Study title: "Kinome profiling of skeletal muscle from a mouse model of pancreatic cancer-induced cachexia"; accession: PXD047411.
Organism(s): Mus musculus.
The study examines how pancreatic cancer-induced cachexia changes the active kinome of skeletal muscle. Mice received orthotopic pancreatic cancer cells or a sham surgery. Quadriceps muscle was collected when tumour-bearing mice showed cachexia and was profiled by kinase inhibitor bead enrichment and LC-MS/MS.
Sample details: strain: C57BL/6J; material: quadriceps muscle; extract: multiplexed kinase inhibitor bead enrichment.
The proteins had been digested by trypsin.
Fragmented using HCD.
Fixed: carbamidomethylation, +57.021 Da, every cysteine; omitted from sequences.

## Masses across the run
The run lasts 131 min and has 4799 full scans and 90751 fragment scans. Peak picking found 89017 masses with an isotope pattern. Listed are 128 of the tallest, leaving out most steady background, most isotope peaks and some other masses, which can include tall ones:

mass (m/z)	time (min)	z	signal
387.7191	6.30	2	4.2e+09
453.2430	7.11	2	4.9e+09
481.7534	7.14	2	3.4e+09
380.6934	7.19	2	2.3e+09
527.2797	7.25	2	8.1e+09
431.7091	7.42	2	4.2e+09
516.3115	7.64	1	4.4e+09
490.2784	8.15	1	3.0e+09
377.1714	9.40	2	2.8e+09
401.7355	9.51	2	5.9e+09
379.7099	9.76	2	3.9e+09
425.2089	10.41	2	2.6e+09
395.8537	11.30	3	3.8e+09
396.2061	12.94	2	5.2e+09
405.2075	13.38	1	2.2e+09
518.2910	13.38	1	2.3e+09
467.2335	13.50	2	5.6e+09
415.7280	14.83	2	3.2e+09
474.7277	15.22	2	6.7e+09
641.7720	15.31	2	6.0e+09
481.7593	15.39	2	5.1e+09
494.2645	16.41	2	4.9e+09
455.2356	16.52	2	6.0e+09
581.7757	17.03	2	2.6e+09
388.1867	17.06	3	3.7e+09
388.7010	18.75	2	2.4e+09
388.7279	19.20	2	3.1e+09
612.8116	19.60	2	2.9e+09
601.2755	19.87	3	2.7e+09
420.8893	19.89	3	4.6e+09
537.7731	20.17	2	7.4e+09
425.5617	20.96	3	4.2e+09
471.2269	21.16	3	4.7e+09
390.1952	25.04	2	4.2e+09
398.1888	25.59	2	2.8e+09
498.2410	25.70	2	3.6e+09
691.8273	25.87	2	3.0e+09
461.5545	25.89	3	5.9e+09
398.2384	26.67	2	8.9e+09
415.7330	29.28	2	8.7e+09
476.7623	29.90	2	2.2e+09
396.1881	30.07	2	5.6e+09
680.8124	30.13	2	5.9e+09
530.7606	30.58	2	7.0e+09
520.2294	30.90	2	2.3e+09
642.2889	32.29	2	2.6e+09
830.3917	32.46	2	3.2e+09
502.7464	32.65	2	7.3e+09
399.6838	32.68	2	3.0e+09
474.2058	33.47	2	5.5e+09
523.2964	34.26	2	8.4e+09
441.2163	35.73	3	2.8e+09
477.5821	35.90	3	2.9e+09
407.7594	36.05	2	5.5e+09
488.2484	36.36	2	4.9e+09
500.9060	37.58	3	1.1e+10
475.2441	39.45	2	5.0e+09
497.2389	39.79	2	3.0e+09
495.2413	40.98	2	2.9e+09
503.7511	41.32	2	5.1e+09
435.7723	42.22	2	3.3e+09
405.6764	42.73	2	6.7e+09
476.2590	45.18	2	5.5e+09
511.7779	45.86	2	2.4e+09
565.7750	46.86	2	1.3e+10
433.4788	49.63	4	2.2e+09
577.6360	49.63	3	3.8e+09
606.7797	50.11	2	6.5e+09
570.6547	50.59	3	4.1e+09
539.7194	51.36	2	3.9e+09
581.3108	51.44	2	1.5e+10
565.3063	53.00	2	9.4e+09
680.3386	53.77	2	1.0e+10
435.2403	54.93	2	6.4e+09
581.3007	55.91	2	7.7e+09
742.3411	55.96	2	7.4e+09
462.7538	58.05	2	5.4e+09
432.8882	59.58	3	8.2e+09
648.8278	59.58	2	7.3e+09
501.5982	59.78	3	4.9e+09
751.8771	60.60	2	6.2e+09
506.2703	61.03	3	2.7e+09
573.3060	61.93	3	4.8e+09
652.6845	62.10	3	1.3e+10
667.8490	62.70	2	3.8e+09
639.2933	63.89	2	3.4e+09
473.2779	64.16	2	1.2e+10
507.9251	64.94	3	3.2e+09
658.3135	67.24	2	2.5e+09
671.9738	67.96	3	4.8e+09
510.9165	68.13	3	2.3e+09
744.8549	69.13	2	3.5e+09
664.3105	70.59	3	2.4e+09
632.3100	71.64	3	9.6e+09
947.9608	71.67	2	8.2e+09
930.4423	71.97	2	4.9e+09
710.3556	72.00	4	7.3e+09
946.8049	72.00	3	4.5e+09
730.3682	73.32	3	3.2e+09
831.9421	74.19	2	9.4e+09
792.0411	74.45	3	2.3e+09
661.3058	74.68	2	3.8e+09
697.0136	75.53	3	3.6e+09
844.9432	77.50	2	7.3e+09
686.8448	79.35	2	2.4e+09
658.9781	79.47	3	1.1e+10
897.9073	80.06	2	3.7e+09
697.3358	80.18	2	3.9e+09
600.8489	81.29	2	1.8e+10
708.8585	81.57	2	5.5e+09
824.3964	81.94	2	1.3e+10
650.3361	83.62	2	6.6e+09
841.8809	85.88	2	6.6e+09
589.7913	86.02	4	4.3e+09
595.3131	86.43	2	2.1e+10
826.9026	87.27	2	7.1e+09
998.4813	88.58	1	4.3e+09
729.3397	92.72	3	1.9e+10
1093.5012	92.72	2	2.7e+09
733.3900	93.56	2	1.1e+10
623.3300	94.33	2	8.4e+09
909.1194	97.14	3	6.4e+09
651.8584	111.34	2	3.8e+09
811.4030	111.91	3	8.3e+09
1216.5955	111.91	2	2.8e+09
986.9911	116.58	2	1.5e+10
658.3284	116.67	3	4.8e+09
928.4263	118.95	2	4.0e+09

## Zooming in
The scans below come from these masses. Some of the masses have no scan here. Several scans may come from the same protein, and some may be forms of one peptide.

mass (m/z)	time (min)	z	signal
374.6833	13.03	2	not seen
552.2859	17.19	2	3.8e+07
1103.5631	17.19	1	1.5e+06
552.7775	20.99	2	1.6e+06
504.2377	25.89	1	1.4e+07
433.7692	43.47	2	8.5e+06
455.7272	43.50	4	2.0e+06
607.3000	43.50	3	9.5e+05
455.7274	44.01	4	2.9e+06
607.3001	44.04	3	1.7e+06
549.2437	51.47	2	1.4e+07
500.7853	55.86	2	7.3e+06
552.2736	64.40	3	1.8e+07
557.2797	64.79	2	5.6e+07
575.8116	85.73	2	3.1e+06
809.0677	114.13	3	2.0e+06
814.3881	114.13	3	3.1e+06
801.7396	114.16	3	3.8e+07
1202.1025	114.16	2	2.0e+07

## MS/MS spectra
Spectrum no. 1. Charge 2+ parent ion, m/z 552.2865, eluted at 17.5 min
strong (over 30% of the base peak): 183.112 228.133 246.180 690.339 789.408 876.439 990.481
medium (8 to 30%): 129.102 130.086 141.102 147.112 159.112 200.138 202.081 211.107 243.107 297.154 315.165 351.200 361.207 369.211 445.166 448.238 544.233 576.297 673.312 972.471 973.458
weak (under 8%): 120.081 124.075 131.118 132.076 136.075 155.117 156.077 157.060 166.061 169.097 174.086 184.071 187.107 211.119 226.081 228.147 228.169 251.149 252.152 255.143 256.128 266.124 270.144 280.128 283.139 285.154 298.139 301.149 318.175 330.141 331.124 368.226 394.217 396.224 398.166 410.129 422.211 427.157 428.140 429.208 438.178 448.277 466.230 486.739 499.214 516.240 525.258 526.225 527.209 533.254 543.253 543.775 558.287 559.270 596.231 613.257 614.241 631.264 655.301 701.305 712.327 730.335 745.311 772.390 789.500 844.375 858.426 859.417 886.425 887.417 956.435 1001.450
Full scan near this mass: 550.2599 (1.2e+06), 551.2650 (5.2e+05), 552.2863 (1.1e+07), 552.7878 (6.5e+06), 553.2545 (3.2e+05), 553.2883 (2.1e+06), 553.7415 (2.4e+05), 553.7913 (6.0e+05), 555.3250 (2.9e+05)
Assigned peaks:
147.112  y1
246.180  y2
361.207  y3
448.238  y4
576.297  y5
690.339  y6
789.408  y7
876.439  y8
990.481  y9
228.133  b2
315.165  b3
129.102  y1-H2O
130.086  y1-NH3
228.169  y2-H2O
558.287  y5-H2O
559.270  y5-NH3
673.312  y6-NH3
858.426  y8-H2O
859.417  y8-NH3
972.471  y9-H2O
973.458  y9-NH3
486.739  y9-H2O++
211.107  b2-NH3
297.154  b3-H2O
298.139  b3-NH3
396.224  b4-H2O
200.138  a2
543.775  p-NH3++
159.112  int. SV-CO
169.097  int. SV-H2O
174.086  int. NS-CO
184.071  int. NS-H2O
187.107  int. SV
202.081  int. NS
243.107  int. NQ
283.139  int. NSV-H2O
301.149  int. NSV
330.141  int. NQS
331.124  int. QSD
429.208  int. SVNQ
445.166  int. NQSD
Candidates, best first:
- INSVNQSDVK (prob. 0.99)
Protein: Nebulin (Neb, A0A571BF58)

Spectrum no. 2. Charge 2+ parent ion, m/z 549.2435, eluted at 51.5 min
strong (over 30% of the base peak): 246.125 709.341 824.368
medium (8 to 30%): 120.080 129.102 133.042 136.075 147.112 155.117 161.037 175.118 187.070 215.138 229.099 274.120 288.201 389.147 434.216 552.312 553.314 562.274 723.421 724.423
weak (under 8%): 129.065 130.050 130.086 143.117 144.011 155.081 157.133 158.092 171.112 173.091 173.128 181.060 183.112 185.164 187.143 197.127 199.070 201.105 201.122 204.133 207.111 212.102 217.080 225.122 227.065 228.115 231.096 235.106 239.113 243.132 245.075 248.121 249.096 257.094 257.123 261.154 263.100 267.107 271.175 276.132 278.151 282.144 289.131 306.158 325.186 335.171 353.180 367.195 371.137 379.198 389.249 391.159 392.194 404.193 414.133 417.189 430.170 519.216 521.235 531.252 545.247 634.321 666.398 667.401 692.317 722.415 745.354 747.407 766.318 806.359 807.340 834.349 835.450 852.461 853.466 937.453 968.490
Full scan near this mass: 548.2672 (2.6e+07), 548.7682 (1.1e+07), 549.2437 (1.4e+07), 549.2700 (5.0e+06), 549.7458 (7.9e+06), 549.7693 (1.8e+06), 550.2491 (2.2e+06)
Assigned peaks:
175.118  y1
306.158  y2
434.216  y3
562.274  y4
709.341  y5
824.368  y6
937.453  y7
274.120  b2
389.147  b3
158.092  y1-NH3
289.131  y2-NH3
417.189  y3-NH3
545.247  y4-NH3
692.317  y5-NH3
806.359  y6-H2O
807.340  y6-NH3
371.137  b3-H2O
133.042  a1
246.125  a2
235.106  int. DF-CO
257.123  int. QQ
263.100  int. DF
276.132  int. FQ
391.159  int. DFQ
404.193  int. FQQ
519.216  int. DFQQ
120.080  Imm-F
Candidates, best first:
- CLDFQQMR (prob. 0.99)
Protein: Nebulin (Neb, A0A571BF58)

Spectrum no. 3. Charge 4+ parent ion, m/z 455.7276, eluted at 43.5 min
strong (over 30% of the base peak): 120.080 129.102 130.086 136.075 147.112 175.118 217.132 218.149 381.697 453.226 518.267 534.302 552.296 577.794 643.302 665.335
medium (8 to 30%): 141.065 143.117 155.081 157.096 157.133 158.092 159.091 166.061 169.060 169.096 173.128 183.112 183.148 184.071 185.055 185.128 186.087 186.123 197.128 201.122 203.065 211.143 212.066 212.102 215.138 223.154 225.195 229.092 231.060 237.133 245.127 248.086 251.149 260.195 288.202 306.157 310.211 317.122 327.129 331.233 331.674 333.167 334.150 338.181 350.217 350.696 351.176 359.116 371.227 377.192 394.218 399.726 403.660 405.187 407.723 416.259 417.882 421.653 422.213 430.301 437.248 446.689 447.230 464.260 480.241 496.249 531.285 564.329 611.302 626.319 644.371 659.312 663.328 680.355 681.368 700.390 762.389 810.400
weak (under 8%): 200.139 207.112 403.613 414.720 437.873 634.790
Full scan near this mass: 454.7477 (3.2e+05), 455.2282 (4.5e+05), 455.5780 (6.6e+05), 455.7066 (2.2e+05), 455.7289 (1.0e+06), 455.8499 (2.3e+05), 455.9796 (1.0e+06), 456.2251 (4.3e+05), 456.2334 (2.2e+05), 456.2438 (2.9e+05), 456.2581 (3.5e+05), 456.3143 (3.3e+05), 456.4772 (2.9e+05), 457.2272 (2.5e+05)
Assigned peaks:
147.112  y1
218.149  y2
331.233  y3
430.301  y4
414.720  y7++
480.241  y8++
643.302  y11++
186.087  b2
422.213  b4
129.102  y1-H2O
130.086  y1-NH3
200.139  y2-H2O
201.122  y2-NH3
611.302  y11-CH4SO++
634.790  y11-NH3++
169.060  b2-NH3
405.187  b4-NH3
518.267  b5-NH3
158.092  a2
394.218  a4
Candidates, best first:
- ANVHIPNDMM[+15.9949]NHVLAK (prob. 0.90)
- ANVHIPNDM[+15.9949]MNHVLAK (prob. 0.10)
The doubt is over which residue is modified.
Protein: Nebulin (Neb, A0A571BF58)

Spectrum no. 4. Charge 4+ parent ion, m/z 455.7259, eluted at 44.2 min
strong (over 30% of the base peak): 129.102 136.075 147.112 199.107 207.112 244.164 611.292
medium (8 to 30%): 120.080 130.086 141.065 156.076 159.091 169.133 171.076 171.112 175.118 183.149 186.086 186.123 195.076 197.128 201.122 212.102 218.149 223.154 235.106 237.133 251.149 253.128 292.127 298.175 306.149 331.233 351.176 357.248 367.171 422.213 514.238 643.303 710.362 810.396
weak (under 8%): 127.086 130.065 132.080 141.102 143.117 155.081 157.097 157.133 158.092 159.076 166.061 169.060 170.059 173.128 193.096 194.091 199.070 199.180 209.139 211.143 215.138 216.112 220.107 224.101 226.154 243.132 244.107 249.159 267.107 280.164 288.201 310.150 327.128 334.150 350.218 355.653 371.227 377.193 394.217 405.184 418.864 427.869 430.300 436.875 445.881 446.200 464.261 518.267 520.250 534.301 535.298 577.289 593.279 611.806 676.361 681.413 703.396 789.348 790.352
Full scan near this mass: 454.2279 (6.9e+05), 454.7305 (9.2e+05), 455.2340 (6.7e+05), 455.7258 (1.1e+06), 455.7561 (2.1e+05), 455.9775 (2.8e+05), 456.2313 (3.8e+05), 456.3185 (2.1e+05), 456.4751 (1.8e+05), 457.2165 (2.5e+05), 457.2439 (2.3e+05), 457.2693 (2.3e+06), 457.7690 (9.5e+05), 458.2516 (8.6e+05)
Assigned peaks:
147.112  y1
218.149  y2
331.233  y3
430.300  y4
643.303  y11++
186.086  b2
422.213  b4
535.298  b5
129.102  y1-H2O
130.086  y1-NH3
201.122  y2-NH3
169.060  b2-NH3
405.184  b4-NH3
518.267  b5-NH3
158.092  a2
394.217  a4
Candidates, best first:
- ANVHIPNDMM[+15.9949]NHVLAK (prob. 0.50)
- ANVHIPNDM[+15.9949]MNHVLAK (prob. 0.40)
The doubt is over which residue is modified.
Protein: Nebulin (Neb, A0A571BF58)

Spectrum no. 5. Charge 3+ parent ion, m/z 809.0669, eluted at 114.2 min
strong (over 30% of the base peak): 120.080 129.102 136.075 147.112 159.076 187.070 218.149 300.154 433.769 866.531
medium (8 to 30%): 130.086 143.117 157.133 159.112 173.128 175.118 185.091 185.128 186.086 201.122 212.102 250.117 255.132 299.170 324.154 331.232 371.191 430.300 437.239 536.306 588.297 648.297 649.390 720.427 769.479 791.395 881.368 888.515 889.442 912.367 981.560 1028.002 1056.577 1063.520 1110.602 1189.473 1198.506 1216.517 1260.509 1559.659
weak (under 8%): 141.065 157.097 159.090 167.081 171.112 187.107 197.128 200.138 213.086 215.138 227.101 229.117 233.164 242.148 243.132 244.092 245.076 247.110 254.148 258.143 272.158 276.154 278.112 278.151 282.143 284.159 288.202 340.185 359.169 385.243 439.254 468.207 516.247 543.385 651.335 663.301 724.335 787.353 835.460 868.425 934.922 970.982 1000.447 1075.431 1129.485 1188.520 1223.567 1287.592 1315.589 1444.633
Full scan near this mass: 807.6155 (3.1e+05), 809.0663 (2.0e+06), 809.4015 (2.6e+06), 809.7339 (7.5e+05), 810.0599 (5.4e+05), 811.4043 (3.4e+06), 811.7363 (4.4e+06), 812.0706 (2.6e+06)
Assigned peaks: no ion series assigned
Candidates, best first: no reliable match

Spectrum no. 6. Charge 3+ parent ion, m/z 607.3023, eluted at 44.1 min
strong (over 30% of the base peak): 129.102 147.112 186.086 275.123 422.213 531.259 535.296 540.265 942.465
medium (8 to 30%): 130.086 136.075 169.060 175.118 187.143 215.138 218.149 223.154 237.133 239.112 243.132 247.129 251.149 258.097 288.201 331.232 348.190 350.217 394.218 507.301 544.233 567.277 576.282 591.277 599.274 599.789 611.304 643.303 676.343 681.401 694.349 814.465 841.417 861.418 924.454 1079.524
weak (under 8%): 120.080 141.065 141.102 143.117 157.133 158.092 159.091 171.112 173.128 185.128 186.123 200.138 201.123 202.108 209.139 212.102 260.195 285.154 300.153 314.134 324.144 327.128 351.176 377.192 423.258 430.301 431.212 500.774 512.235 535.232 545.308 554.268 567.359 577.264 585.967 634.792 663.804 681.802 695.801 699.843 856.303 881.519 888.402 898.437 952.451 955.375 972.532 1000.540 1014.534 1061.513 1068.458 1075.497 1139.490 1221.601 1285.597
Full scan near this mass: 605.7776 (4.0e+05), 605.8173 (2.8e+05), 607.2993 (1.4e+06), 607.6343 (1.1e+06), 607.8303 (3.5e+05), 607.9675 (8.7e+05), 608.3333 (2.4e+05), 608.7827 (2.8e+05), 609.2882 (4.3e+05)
The same neutral mass as scan 3, at another charge. Recurring here: that scan's b2, b4, y1, y2, y3, y4 and y11++.
Assigned peaks:
147.112  y1
218.149  y2
331.232  y3
430.301  y4
567.359  y5
681.401  y6
1285.597  y11
643.303  y11++
699.843  y12++
186.086  b2
285.154  b3
422.213  b4
535.296  b5
861.418  b8
431.212  b8++
1139.490  b10
695.801  b12++
129.102  y1-H2O
130.086  y1-NH3
200.138  y2-H2O
201.123  y2-NH3
1221.601  y11-CH4SO
611.304  y11-CH4SO++
634.792  y11-NH3++
169.060  b2-NH3
1075.497  b10-CH4SO
158.092  a2
394.218  a4
507.301  a5
585.967  p-CH4SO+++
327.128  int. PND
350.217  int. VHI
351.176  int. NVH
Candidates, best first:
- ANVHIPNDMM[+15.9949]NHVLAK (prob. 0.50)
- ANVHIPNDM[+15.9949]MNHVLAK (prob. 0.45)
The doubt is over which residue is modified.
Protein: Nebulin (Neb, A0A571BF58)

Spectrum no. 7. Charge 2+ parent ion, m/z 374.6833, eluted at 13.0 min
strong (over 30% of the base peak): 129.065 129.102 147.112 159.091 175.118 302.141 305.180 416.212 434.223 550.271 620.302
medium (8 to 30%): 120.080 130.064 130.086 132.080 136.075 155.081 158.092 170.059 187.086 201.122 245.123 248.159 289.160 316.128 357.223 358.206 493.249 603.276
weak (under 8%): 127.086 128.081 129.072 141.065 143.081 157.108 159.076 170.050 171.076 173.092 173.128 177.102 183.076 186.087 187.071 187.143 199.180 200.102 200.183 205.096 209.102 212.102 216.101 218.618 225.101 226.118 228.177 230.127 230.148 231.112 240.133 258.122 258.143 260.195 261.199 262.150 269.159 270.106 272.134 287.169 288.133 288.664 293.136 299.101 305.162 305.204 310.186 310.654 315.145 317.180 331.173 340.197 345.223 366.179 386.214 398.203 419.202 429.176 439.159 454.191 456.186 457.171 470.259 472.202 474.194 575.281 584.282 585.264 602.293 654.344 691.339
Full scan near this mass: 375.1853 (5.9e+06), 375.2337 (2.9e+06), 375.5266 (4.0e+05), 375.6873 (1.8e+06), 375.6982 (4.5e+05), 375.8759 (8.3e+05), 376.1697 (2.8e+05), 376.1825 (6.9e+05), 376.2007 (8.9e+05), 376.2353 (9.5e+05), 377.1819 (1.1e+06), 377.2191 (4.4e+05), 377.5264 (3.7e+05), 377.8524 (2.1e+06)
Assigned peaks:
147.112  y1
248.159  y2
305.180  y3
434.223  y4
620.302  y5
310.654  y5++
691.339  y6
129.065  b2
315.145  b3
129.102  y1-H2O
130.086  y1-NH3
230.148  y2-H2O
287.169  y3-H2O
416.212  y4-H2O
209.102  y4-NH3++
602.293  y5-H2O
603.276  y5-NH3
302.141  y5-NH3++
141.065  int. GT-H2O
159.076  int. GT
187.071  int. EG
230.127  int. AW-CO
258.122  int. AW
288.133  int. WE-CO
316.128  int. WE
474.194  int. WEGT
159.091  Imm-W
Candidates, best first:
- GAWEGTK (prob. 0.99)
Protein: Nebulin (Neb, A0A571BF58)

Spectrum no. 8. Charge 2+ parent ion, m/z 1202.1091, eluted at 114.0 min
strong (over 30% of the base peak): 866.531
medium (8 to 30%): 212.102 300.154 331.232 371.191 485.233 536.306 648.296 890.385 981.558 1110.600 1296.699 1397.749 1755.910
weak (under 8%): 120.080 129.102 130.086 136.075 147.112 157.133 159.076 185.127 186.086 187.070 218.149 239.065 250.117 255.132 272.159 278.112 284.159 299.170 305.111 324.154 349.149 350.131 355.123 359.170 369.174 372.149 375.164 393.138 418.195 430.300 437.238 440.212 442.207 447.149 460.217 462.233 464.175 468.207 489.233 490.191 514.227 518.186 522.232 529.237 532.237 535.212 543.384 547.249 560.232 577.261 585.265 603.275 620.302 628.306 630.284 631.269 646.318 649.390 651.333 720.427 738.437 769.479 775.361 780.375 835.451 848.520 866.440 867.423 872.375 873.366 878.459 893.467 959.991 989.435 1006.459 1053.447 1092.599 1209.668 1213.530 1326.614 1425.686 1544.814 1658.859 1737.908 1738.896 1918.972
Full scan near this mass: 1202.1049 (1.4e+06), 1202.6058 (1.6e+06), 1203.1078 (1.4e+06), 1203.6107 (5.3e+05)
Assigned peaks:
147.112  y1
218.149  y2
331.232  y3
430.300  y4
543.384  y5
769.479  y7
866.531  y8
981.558  y9
1110.600  y10
1209.668  y11
1296.699  y12
1397.749  y13
1544.814  y14
1658.859  y15
1755.910  y16
878.459  y16++
1918.972  y17
959.991  y17++
187.070  b2
300.154  b3
371.191  b4
485.233  b5
648.296  b6
1006.459  b9
129.102  y1-H2O
130.086  y1-NH3
848.520  y8-H2O
1092.599  y10-H2O
1737.908  y16-H2O
1738.896  y16-NH3
468.207  b5-NH3
630.284  b6-H2O
631.269  b6-NH3
989.435  b9-NH3
159.076  a2
272.159  a3
620.302  a6
157.133  int. AL-CO
185.127  int. AL
186.086  int. AN
212.102  int. PN
250.117  int. NY-CO
278.112  int. NY
299.170  int. LAN
324.154  int. PPE
349.149  int. ANY
359.170  int. PNF
375.164  int. NYP
437.238  int. PPEI
460.217  int. PNFT
462.233  int. LANY
522.232  int. YPNF
536.306  int. PPEIV
547.249  int. PNFTS
646.318  int. PNFTSV
649.390  int. PPEIVL
120.080  Imm-F
136.075  Imm-Y
Candidates, best first:
- DALANYPNFTSVEDPPEIVLAK (prob. 0.99)
Protein: Nebulin (Neb, A0A571BF58)

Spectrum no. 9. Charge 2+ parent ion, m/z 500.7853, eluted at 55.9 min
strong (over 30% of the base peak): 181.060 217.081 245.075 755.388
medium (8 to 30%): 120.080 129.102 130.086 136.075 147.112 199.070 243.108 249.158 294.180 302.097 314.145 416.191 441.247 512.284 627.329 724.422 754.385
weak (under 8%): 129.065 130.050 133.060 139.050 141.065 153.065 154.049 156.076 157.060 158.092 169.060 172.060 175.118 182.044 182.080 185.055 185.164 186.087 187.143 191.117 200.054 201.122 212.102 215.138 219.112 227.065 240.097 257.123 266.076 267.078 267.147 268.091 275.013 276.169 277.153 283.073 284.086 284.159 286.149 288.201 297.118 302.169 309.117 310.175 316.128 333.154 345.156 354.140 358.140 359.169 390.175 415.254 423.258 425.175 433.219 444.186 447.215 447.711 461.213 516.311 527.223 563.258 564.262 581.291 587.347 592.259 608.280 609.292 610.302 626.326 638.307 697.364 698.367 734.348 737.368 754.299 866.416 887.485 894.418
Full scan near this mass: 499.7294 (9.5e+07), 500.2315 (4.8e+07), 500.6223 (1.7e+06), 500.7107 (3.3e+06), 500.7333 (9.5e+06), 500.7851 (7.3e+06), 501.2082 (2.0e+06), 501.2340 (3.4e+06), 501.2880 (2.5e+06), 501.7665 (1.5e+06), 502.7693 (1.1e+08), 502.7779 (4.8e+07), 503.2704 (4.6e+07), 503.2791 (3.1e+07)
Assigned peaks:
147.112  y1
310.175  y2
423.258  y3
724.422  y6
887.485  y7
277.153  b2
129.102  y1-H2O
130.086  y1-NH3
249.158  a2
136.075  Imm-Y
Candidates, best first:
- LYSTILYK (prob. 0.90)
Protein: Nebulin (Neb, A0A571BF58)
Probably mixed in: DEGANAFFK, charge 2, m/z 499.73; its peaks: b2 245.075, y2 294.180, b3 302.097, y3 441.247, y4 512.284, y5 626.326, y6 697.364, y7 754.385

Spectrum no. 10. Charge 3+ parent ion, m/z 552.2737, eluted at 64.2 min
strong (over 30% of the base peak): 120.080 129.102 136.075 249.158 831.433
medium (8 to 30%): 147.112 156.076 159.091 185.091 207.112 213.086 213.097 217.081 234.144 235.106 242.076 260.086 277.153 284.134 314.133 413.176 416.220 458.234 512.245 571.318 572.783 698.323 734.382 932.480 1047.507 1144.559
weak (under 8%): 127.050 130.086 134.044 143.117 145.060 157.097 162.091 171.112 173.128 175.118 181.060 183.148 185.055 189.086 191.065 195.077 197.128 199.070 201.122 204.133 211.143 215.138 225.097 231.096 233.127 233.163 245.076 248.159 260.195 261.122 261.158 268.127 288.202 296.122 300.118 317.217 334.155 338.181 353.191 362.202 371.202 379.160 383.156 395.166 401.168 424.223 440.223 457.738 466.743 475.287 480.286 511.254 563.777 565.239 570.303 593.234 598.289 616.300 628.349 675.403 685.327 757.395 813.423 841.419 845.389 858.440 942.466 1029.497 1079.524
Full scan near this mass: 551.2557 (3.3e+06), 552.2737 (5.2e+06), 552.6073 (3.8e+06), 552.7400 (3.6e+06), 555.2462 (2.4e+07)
Assigned peaks:
147.112  y1
234.144  y2
371.202  y3
458.234  y4
571.318  y5
734.382  y6
831.433  y7
416.220  y7++
932.480  y8
466.743  y8++
1047.507  y9
1144.559  y10
572.783  y10++
616.300  y11++
277.153  b2
424.223  b3
511.254  b4
129.102  y1-H2O
130.086  y1-NH3
353.191  y3-H2O
440.223  y4-H2O
813.423  y7-H2O
457.738  y8-H2O++
1029.497  y9-H2O
563.777  y10-H2O++
249.158  a2
157.097  int. SP-CO
173.128  int. IS-CO
185.091  int. SP
189.086  int. DT-CO
199.070  int. DT-H2O
201.122  int. IS
207.112  int. FS-CO
213.086  int. PD
217.081  int. DT
225.097  int. SH
233.127  int. PY-CO
233.163  int. IF-CO
235.106  int. FS
261.122  int. PY
261.158  int. IF
296.122  int. PDT-H2O
300.118  int. SPD
314.133  int. PDT
338.181  int. ISH
401.168  int. SPDT
685.327  int. PYISHS
120.080  Imm-F
136.075  Imm-Y
Candidates, best first:
- YIFSPDTPYISHSK (prob. 0.99)
Protein: Nebulin (Neb, A0A571BF58)

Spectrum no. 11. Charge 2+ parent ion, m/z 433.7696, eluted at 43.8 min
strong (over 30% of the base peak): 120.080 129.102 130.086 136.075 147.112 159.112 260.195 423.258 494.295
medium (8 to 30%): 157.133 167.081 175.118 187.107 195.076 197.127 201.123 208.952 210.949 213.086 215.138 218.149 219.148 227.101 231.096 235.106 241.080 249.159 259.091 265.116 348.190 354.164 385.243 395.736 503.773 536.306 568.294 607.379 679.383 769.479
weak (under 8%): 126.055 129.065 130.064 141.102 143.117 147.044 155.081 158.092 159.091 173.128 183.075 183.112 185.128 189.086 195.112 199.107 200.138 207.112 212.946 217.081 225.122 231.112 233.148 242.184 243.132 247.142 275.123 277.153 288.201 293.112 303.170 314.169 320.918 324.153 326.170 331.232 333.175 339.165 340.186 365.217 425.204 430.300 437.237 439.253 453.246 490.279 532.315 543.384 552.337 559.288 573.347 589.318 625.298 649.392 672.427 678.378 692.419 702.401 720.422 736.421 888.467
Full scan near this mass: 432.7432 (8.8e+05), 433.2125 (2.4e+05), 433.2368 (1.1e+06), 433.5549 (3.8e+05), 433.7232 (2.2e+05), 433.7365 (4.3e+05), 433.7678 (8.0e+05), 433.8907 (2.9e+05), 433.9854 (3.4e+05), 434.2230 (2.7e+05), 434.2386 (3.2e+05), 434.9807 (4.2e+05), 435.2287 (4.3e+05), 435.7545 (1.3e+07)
Against scan 8, this peptide measures about 1536.68 Da lighter. The peaks in common include scan 8's y1, y2, y3, y4, y5 and y7.
Assigned peaks:
147.112  y1
218.149  y2
331.232  y3
430.300  y4
543.384  y5
672.427  y6
769.479  y7
385.243  y7++
195.112  b2
324.153  b3
437.237  b4
536.306  b5
649.392  b6
720.422  b7
129.102  y1-H2O
130.086  y1-NH3
200.138  y2-H2O
201.123  y2-NH3
340.186  int. PEI
439.253  int. PEIV
552.337  int. PEIVL
Candidates, best first:
- PPEIVLAK (prob. 0.99)
Protein: Nebulin (Neb, A0A571BF58)

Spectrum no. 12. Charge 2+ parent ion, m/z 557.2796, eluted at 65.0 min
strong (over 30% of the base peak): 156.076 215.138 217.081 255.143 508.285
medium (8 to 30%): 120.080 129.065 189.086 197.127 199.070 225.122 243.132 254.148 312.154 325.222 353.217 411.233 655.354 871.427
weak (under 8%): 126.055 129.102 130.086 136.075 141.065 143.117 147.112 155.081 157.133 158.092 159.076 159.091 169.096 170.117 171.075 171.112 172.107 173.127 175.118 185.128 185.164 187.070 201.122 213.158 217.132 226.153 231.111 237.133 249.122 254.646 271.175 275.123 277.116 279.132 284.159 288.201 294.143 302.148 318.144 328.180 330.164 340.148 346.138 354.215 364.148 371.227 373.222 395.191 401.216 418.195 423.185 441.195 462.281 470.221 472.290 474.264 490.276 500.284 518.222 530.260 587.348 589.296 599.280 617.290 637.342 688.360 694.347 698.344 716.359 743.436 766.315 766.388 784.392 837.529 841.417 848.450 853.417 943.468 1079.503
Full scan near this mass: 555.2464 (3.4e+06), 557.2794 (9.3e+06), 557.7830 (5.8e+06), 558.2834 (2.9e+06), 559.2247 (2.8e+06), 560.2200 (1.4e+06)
Assigned peaks:
156.076  y1
255.143  y2
354.215  y3
411.233  y4
508.285  y5
254.646  y5++
655.354  y6
328.180  y6++
784.392  y7
871.427  y8
243.132  b2
330.164  b3
237.133  y2-H2O
766.388  y7-H2O
853.417  y8-H2O
225.122  b2-H2O
312.154  b3-H2O
441.195  b4-H2O
215.138  a2
155.081  int. PG
173.127  int. IS-CO
189.086  int. SE-CO
199.070  int. SE-H2O
201.122  int. IS
217.081  int. SE
249.122  int. EF-CO
254.148  int. PGV
277.116  int. EF
302.148  int. FPG
346.138  int. SEF-H2O
353.217  int. PGVV
364.148  int. SEF
401.216  int. FPGV
120.080  Imm-F
Candidates, best first:
- EISEFPGVVH (prob. 0.99)
Protein: Nebulin (Neb, A0A571BF58)

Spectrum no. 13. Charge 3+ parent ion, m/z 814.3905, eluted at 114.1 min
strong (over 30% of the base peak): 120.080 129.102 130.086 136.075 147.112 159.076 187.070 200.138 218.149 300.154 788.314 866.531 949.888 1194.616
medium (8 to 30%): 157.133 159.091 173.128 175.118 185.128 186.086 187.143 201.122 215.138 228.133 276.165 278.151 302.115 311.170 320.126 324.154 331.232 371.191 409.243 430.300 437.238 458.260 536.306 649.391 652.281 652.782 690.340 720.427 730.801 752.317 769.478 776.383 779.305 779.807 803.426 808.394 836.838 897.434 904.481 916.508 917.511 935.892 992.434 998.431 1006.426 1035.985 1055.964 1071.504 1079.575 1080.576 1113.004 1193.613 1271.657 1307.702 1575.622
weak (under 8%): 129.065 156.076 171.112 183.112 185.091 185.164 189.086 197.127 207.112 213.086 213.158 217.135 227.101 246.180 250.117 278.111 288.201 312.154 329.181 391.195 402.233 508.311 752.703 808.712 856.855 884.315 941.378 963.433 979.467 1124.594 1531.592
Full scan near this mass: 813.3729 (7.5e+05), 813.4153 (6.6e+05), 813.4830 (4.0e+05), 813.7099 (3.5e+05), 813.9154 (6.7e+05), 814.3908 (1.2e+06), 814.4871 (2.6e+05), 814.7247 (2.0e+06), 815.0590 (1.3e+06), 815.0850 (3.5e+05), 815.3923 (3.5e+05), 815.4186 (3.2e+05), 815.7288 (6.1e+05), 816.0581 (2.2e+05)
Assigned peaks:
147.112  y1
218.149  y2
331.232  y3
430.300  y4
769.478  y7
866.531  y8
897.434  y16++
1035.985  y18++
1071.504  y19++
187.070  b2
300.154  b3
371.191  b4
1575.622  b14
129.102  y1-H2O
130.086  y1-NH3
200.138  y2-H2O
201.122  y2-NH3
159.076  a2
808.712  p-NH3+++
324.154  int. PPE
437.238  int. PPEI
536.306  int. PPEIV
649.391  int. PPEIVL
120.080  Imm-F
136.075  Imm-Y
Candidates, best first:
- DALANYPNFTSVEDPPEIVLAK, carrying a potassium ion in place of a proton (+37.956 Da) at an undetermined site (prob. 0.40)
Protein: Nebulin (Neb, A0A571BF58), if the peptide is right

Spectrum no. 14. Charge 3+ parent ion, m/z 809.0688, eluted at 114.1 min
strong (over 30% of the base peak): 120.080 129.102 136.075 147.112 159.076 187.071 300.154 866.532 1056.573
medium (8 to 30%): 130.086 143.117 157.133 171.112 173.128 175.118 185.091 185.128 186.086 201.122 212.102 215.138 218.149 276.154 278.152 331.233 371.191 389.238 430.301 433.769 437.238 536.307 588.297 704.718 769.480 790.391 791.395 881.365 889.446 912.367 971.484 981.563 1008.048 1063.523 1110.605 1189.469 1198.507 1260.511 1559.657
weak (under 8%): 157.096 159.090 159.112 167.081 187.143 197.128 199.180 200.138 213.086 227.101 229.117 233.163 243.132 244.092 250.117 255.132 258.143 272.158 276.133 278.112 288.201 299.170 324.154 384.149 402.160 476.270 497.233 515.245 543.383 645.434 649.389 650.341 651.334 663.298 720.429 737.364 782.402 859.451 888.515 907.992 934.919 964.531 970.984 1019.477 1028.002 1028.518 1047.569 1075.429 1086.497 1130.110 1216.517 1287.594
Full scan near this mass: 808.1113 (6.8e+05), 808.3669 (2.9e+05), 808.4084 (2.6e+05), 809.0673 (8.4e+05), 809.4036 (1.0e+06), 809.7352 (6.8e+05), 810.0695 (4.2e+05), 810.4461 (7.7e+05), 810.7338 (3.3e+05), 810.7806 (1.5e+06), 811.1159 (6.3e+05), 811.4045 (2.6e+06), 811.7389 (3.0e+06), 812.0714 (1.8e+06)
Assigned peaks: no ion series assigned
Candidates, best first: no peptide assigned

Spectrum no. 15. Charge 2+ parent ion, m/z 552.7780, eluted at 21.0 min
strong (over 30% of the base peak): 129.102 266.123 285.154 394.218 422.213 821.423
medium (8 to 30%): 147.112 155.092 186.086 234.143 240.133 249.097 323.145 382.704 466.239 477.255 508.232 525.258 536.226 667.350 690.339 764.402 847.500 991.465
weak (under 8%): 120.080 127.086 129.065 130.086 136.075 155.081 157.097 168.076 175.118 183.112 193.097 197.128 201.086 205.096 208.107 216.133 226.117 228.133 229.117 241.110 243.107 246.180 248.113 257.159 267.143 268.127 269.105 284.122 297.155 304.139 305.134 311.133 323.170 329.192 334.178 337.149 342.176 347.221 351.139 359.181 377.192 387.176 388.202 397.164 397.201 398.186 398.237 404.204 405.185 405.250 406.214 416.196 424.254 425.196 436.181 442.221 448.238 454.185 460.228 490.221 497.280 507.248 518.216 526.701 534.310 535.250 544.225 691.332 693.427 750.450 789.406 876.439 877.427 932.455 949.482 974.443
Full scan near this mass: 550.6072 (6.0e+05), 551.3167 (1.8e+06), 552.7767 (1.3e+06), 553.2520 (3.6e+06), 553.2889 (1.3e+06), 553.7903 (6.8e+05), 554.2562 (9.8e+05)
Compared with scan 1, this peptide measures about 0.98 Da heavier. The peaks in common include scan 1's y1, y2, y4, y6, y7 and y8. Shifted by that mass: scan 1's b2 to 229.117, y9 to 991.465.
Assigned peaks:
147.112  y1
246.180  y2
448.238  y4
690.339  y6
789.406  y7
876.439  y8
991.465  y9
229.117  b2
129.102  y1-H2O
130.086  y1-NH3
974.443  y9-NH3
398.186  b4-NH3
Candidates, best first:
- IN[+0.9840]SVNQSDVK (prob. 0.90)
Protein: Nebulin (Neb, A0A571BF58)

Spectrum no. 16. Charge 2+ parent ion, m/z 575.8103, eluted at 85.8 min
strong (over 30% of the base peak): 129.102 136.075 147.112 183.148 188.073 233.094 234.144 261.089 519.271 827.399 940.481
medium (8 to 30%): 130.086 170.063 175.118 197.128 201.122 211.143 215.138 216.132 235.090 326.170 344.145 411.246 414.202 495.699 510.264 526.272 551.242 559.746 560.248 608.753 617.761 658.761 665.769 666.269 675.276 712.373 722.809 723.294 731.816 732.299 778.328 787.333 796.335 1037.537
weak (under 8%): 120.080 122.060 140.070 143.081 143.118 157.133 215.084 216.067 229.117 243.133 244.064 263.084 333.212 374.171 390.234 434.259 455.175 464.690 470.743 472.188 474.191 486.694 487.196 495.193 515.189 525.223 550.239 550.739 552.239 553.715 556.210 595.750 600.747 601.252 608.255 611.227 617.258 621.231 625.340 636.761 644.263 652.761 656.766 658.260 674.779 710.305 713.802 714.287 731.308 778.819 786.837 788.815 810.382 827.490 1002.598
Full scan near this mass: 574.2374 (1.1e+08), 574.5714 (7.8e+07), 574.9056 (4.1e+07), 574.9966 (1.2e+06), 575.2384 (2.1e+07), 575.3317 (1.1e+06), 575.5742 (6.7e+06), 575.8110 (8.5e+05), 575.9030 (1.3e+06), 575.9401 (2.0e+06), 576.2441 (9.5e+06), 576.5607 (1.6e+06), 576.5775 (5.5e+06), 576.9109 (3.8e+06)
Assigned peaks:
175.118  y1
411.246  y3
526.272  y4
625.340  y5
712.373  y6
827.399  y7
414.202  y7++
940.481  y8
470.743  y8++
1037.537  y9
519.271  y9++
211.143  b2
510.264  y9-H2O++
183.148  a2
326.170  int. PLD
Candidates, best first:
- IPLDSVDHVR (prob. 0.99)
Protein: Nebulin (Neb, A0A571BF58)

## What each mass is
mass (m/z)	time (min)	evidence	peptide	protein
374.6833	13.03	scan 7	GAWEGTK	Neb
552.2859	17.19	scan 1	INSVNQSDVK	Neb
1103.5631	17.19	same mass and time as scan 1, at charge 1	INSVNQSDVK	Neb
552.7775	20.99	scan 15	IN[+0.9840]SVNQSDVK	Neb
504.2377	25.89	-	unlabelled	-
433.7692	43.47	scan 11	PPEIVLAK	Neb
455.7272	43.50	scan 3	ANVHIPNDMM[+15.9949]NHVLAK (site uncertain)	Neb
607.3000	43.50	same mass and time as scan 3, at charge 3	ANVHIPNDMM[+15.9949]NHVLAK (site uncertain)	Neb
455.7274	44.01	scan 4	ANVHIPNDMM[+15.9949]NHVLAK (site uncertain)	Neb
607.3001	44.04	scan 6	ANVHIPNDMM[+15.9949]NHVLAK (site uncertain)	Neb
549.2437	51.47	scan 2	CLDFQQMR	Neb
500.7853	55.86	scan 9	LYSTILYK	Neb
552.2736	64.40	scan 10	YIFSPDTPYISHSK	Neb
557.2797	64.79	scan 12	EISEFPGVVH	Neb
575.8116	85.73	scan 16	IPLDSVDHVR	Neb
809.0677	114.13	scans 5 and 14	unlabelled	-
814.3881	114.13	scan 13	DALANYPNFTSVEDPPEIVLAK, carrying a potassium ion in place of a proton (+37.956 Da) at an undetermined site (only a guess)	Neb, if the peptide is right
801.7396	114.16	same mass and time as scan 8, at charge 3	DALANYPNFTSVEDPPEIVLAK	Neb
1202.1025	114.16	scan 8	DALANYPNFTSVEDPPEIVLAK	Neb

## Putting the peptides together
- Scans 1, 2, 3, 4, 6, 7, 8, 9, 10, 11, 12, 15 and 16: 10 peptides of Nebulin (Neb, A0A571BF58). These scans cover residues 5091-5100, 5116-5147, 5159-5172, 5177-5191, 5235-5252 and 5266-5281 of its 7523 residues. Scan 13 may belong here too.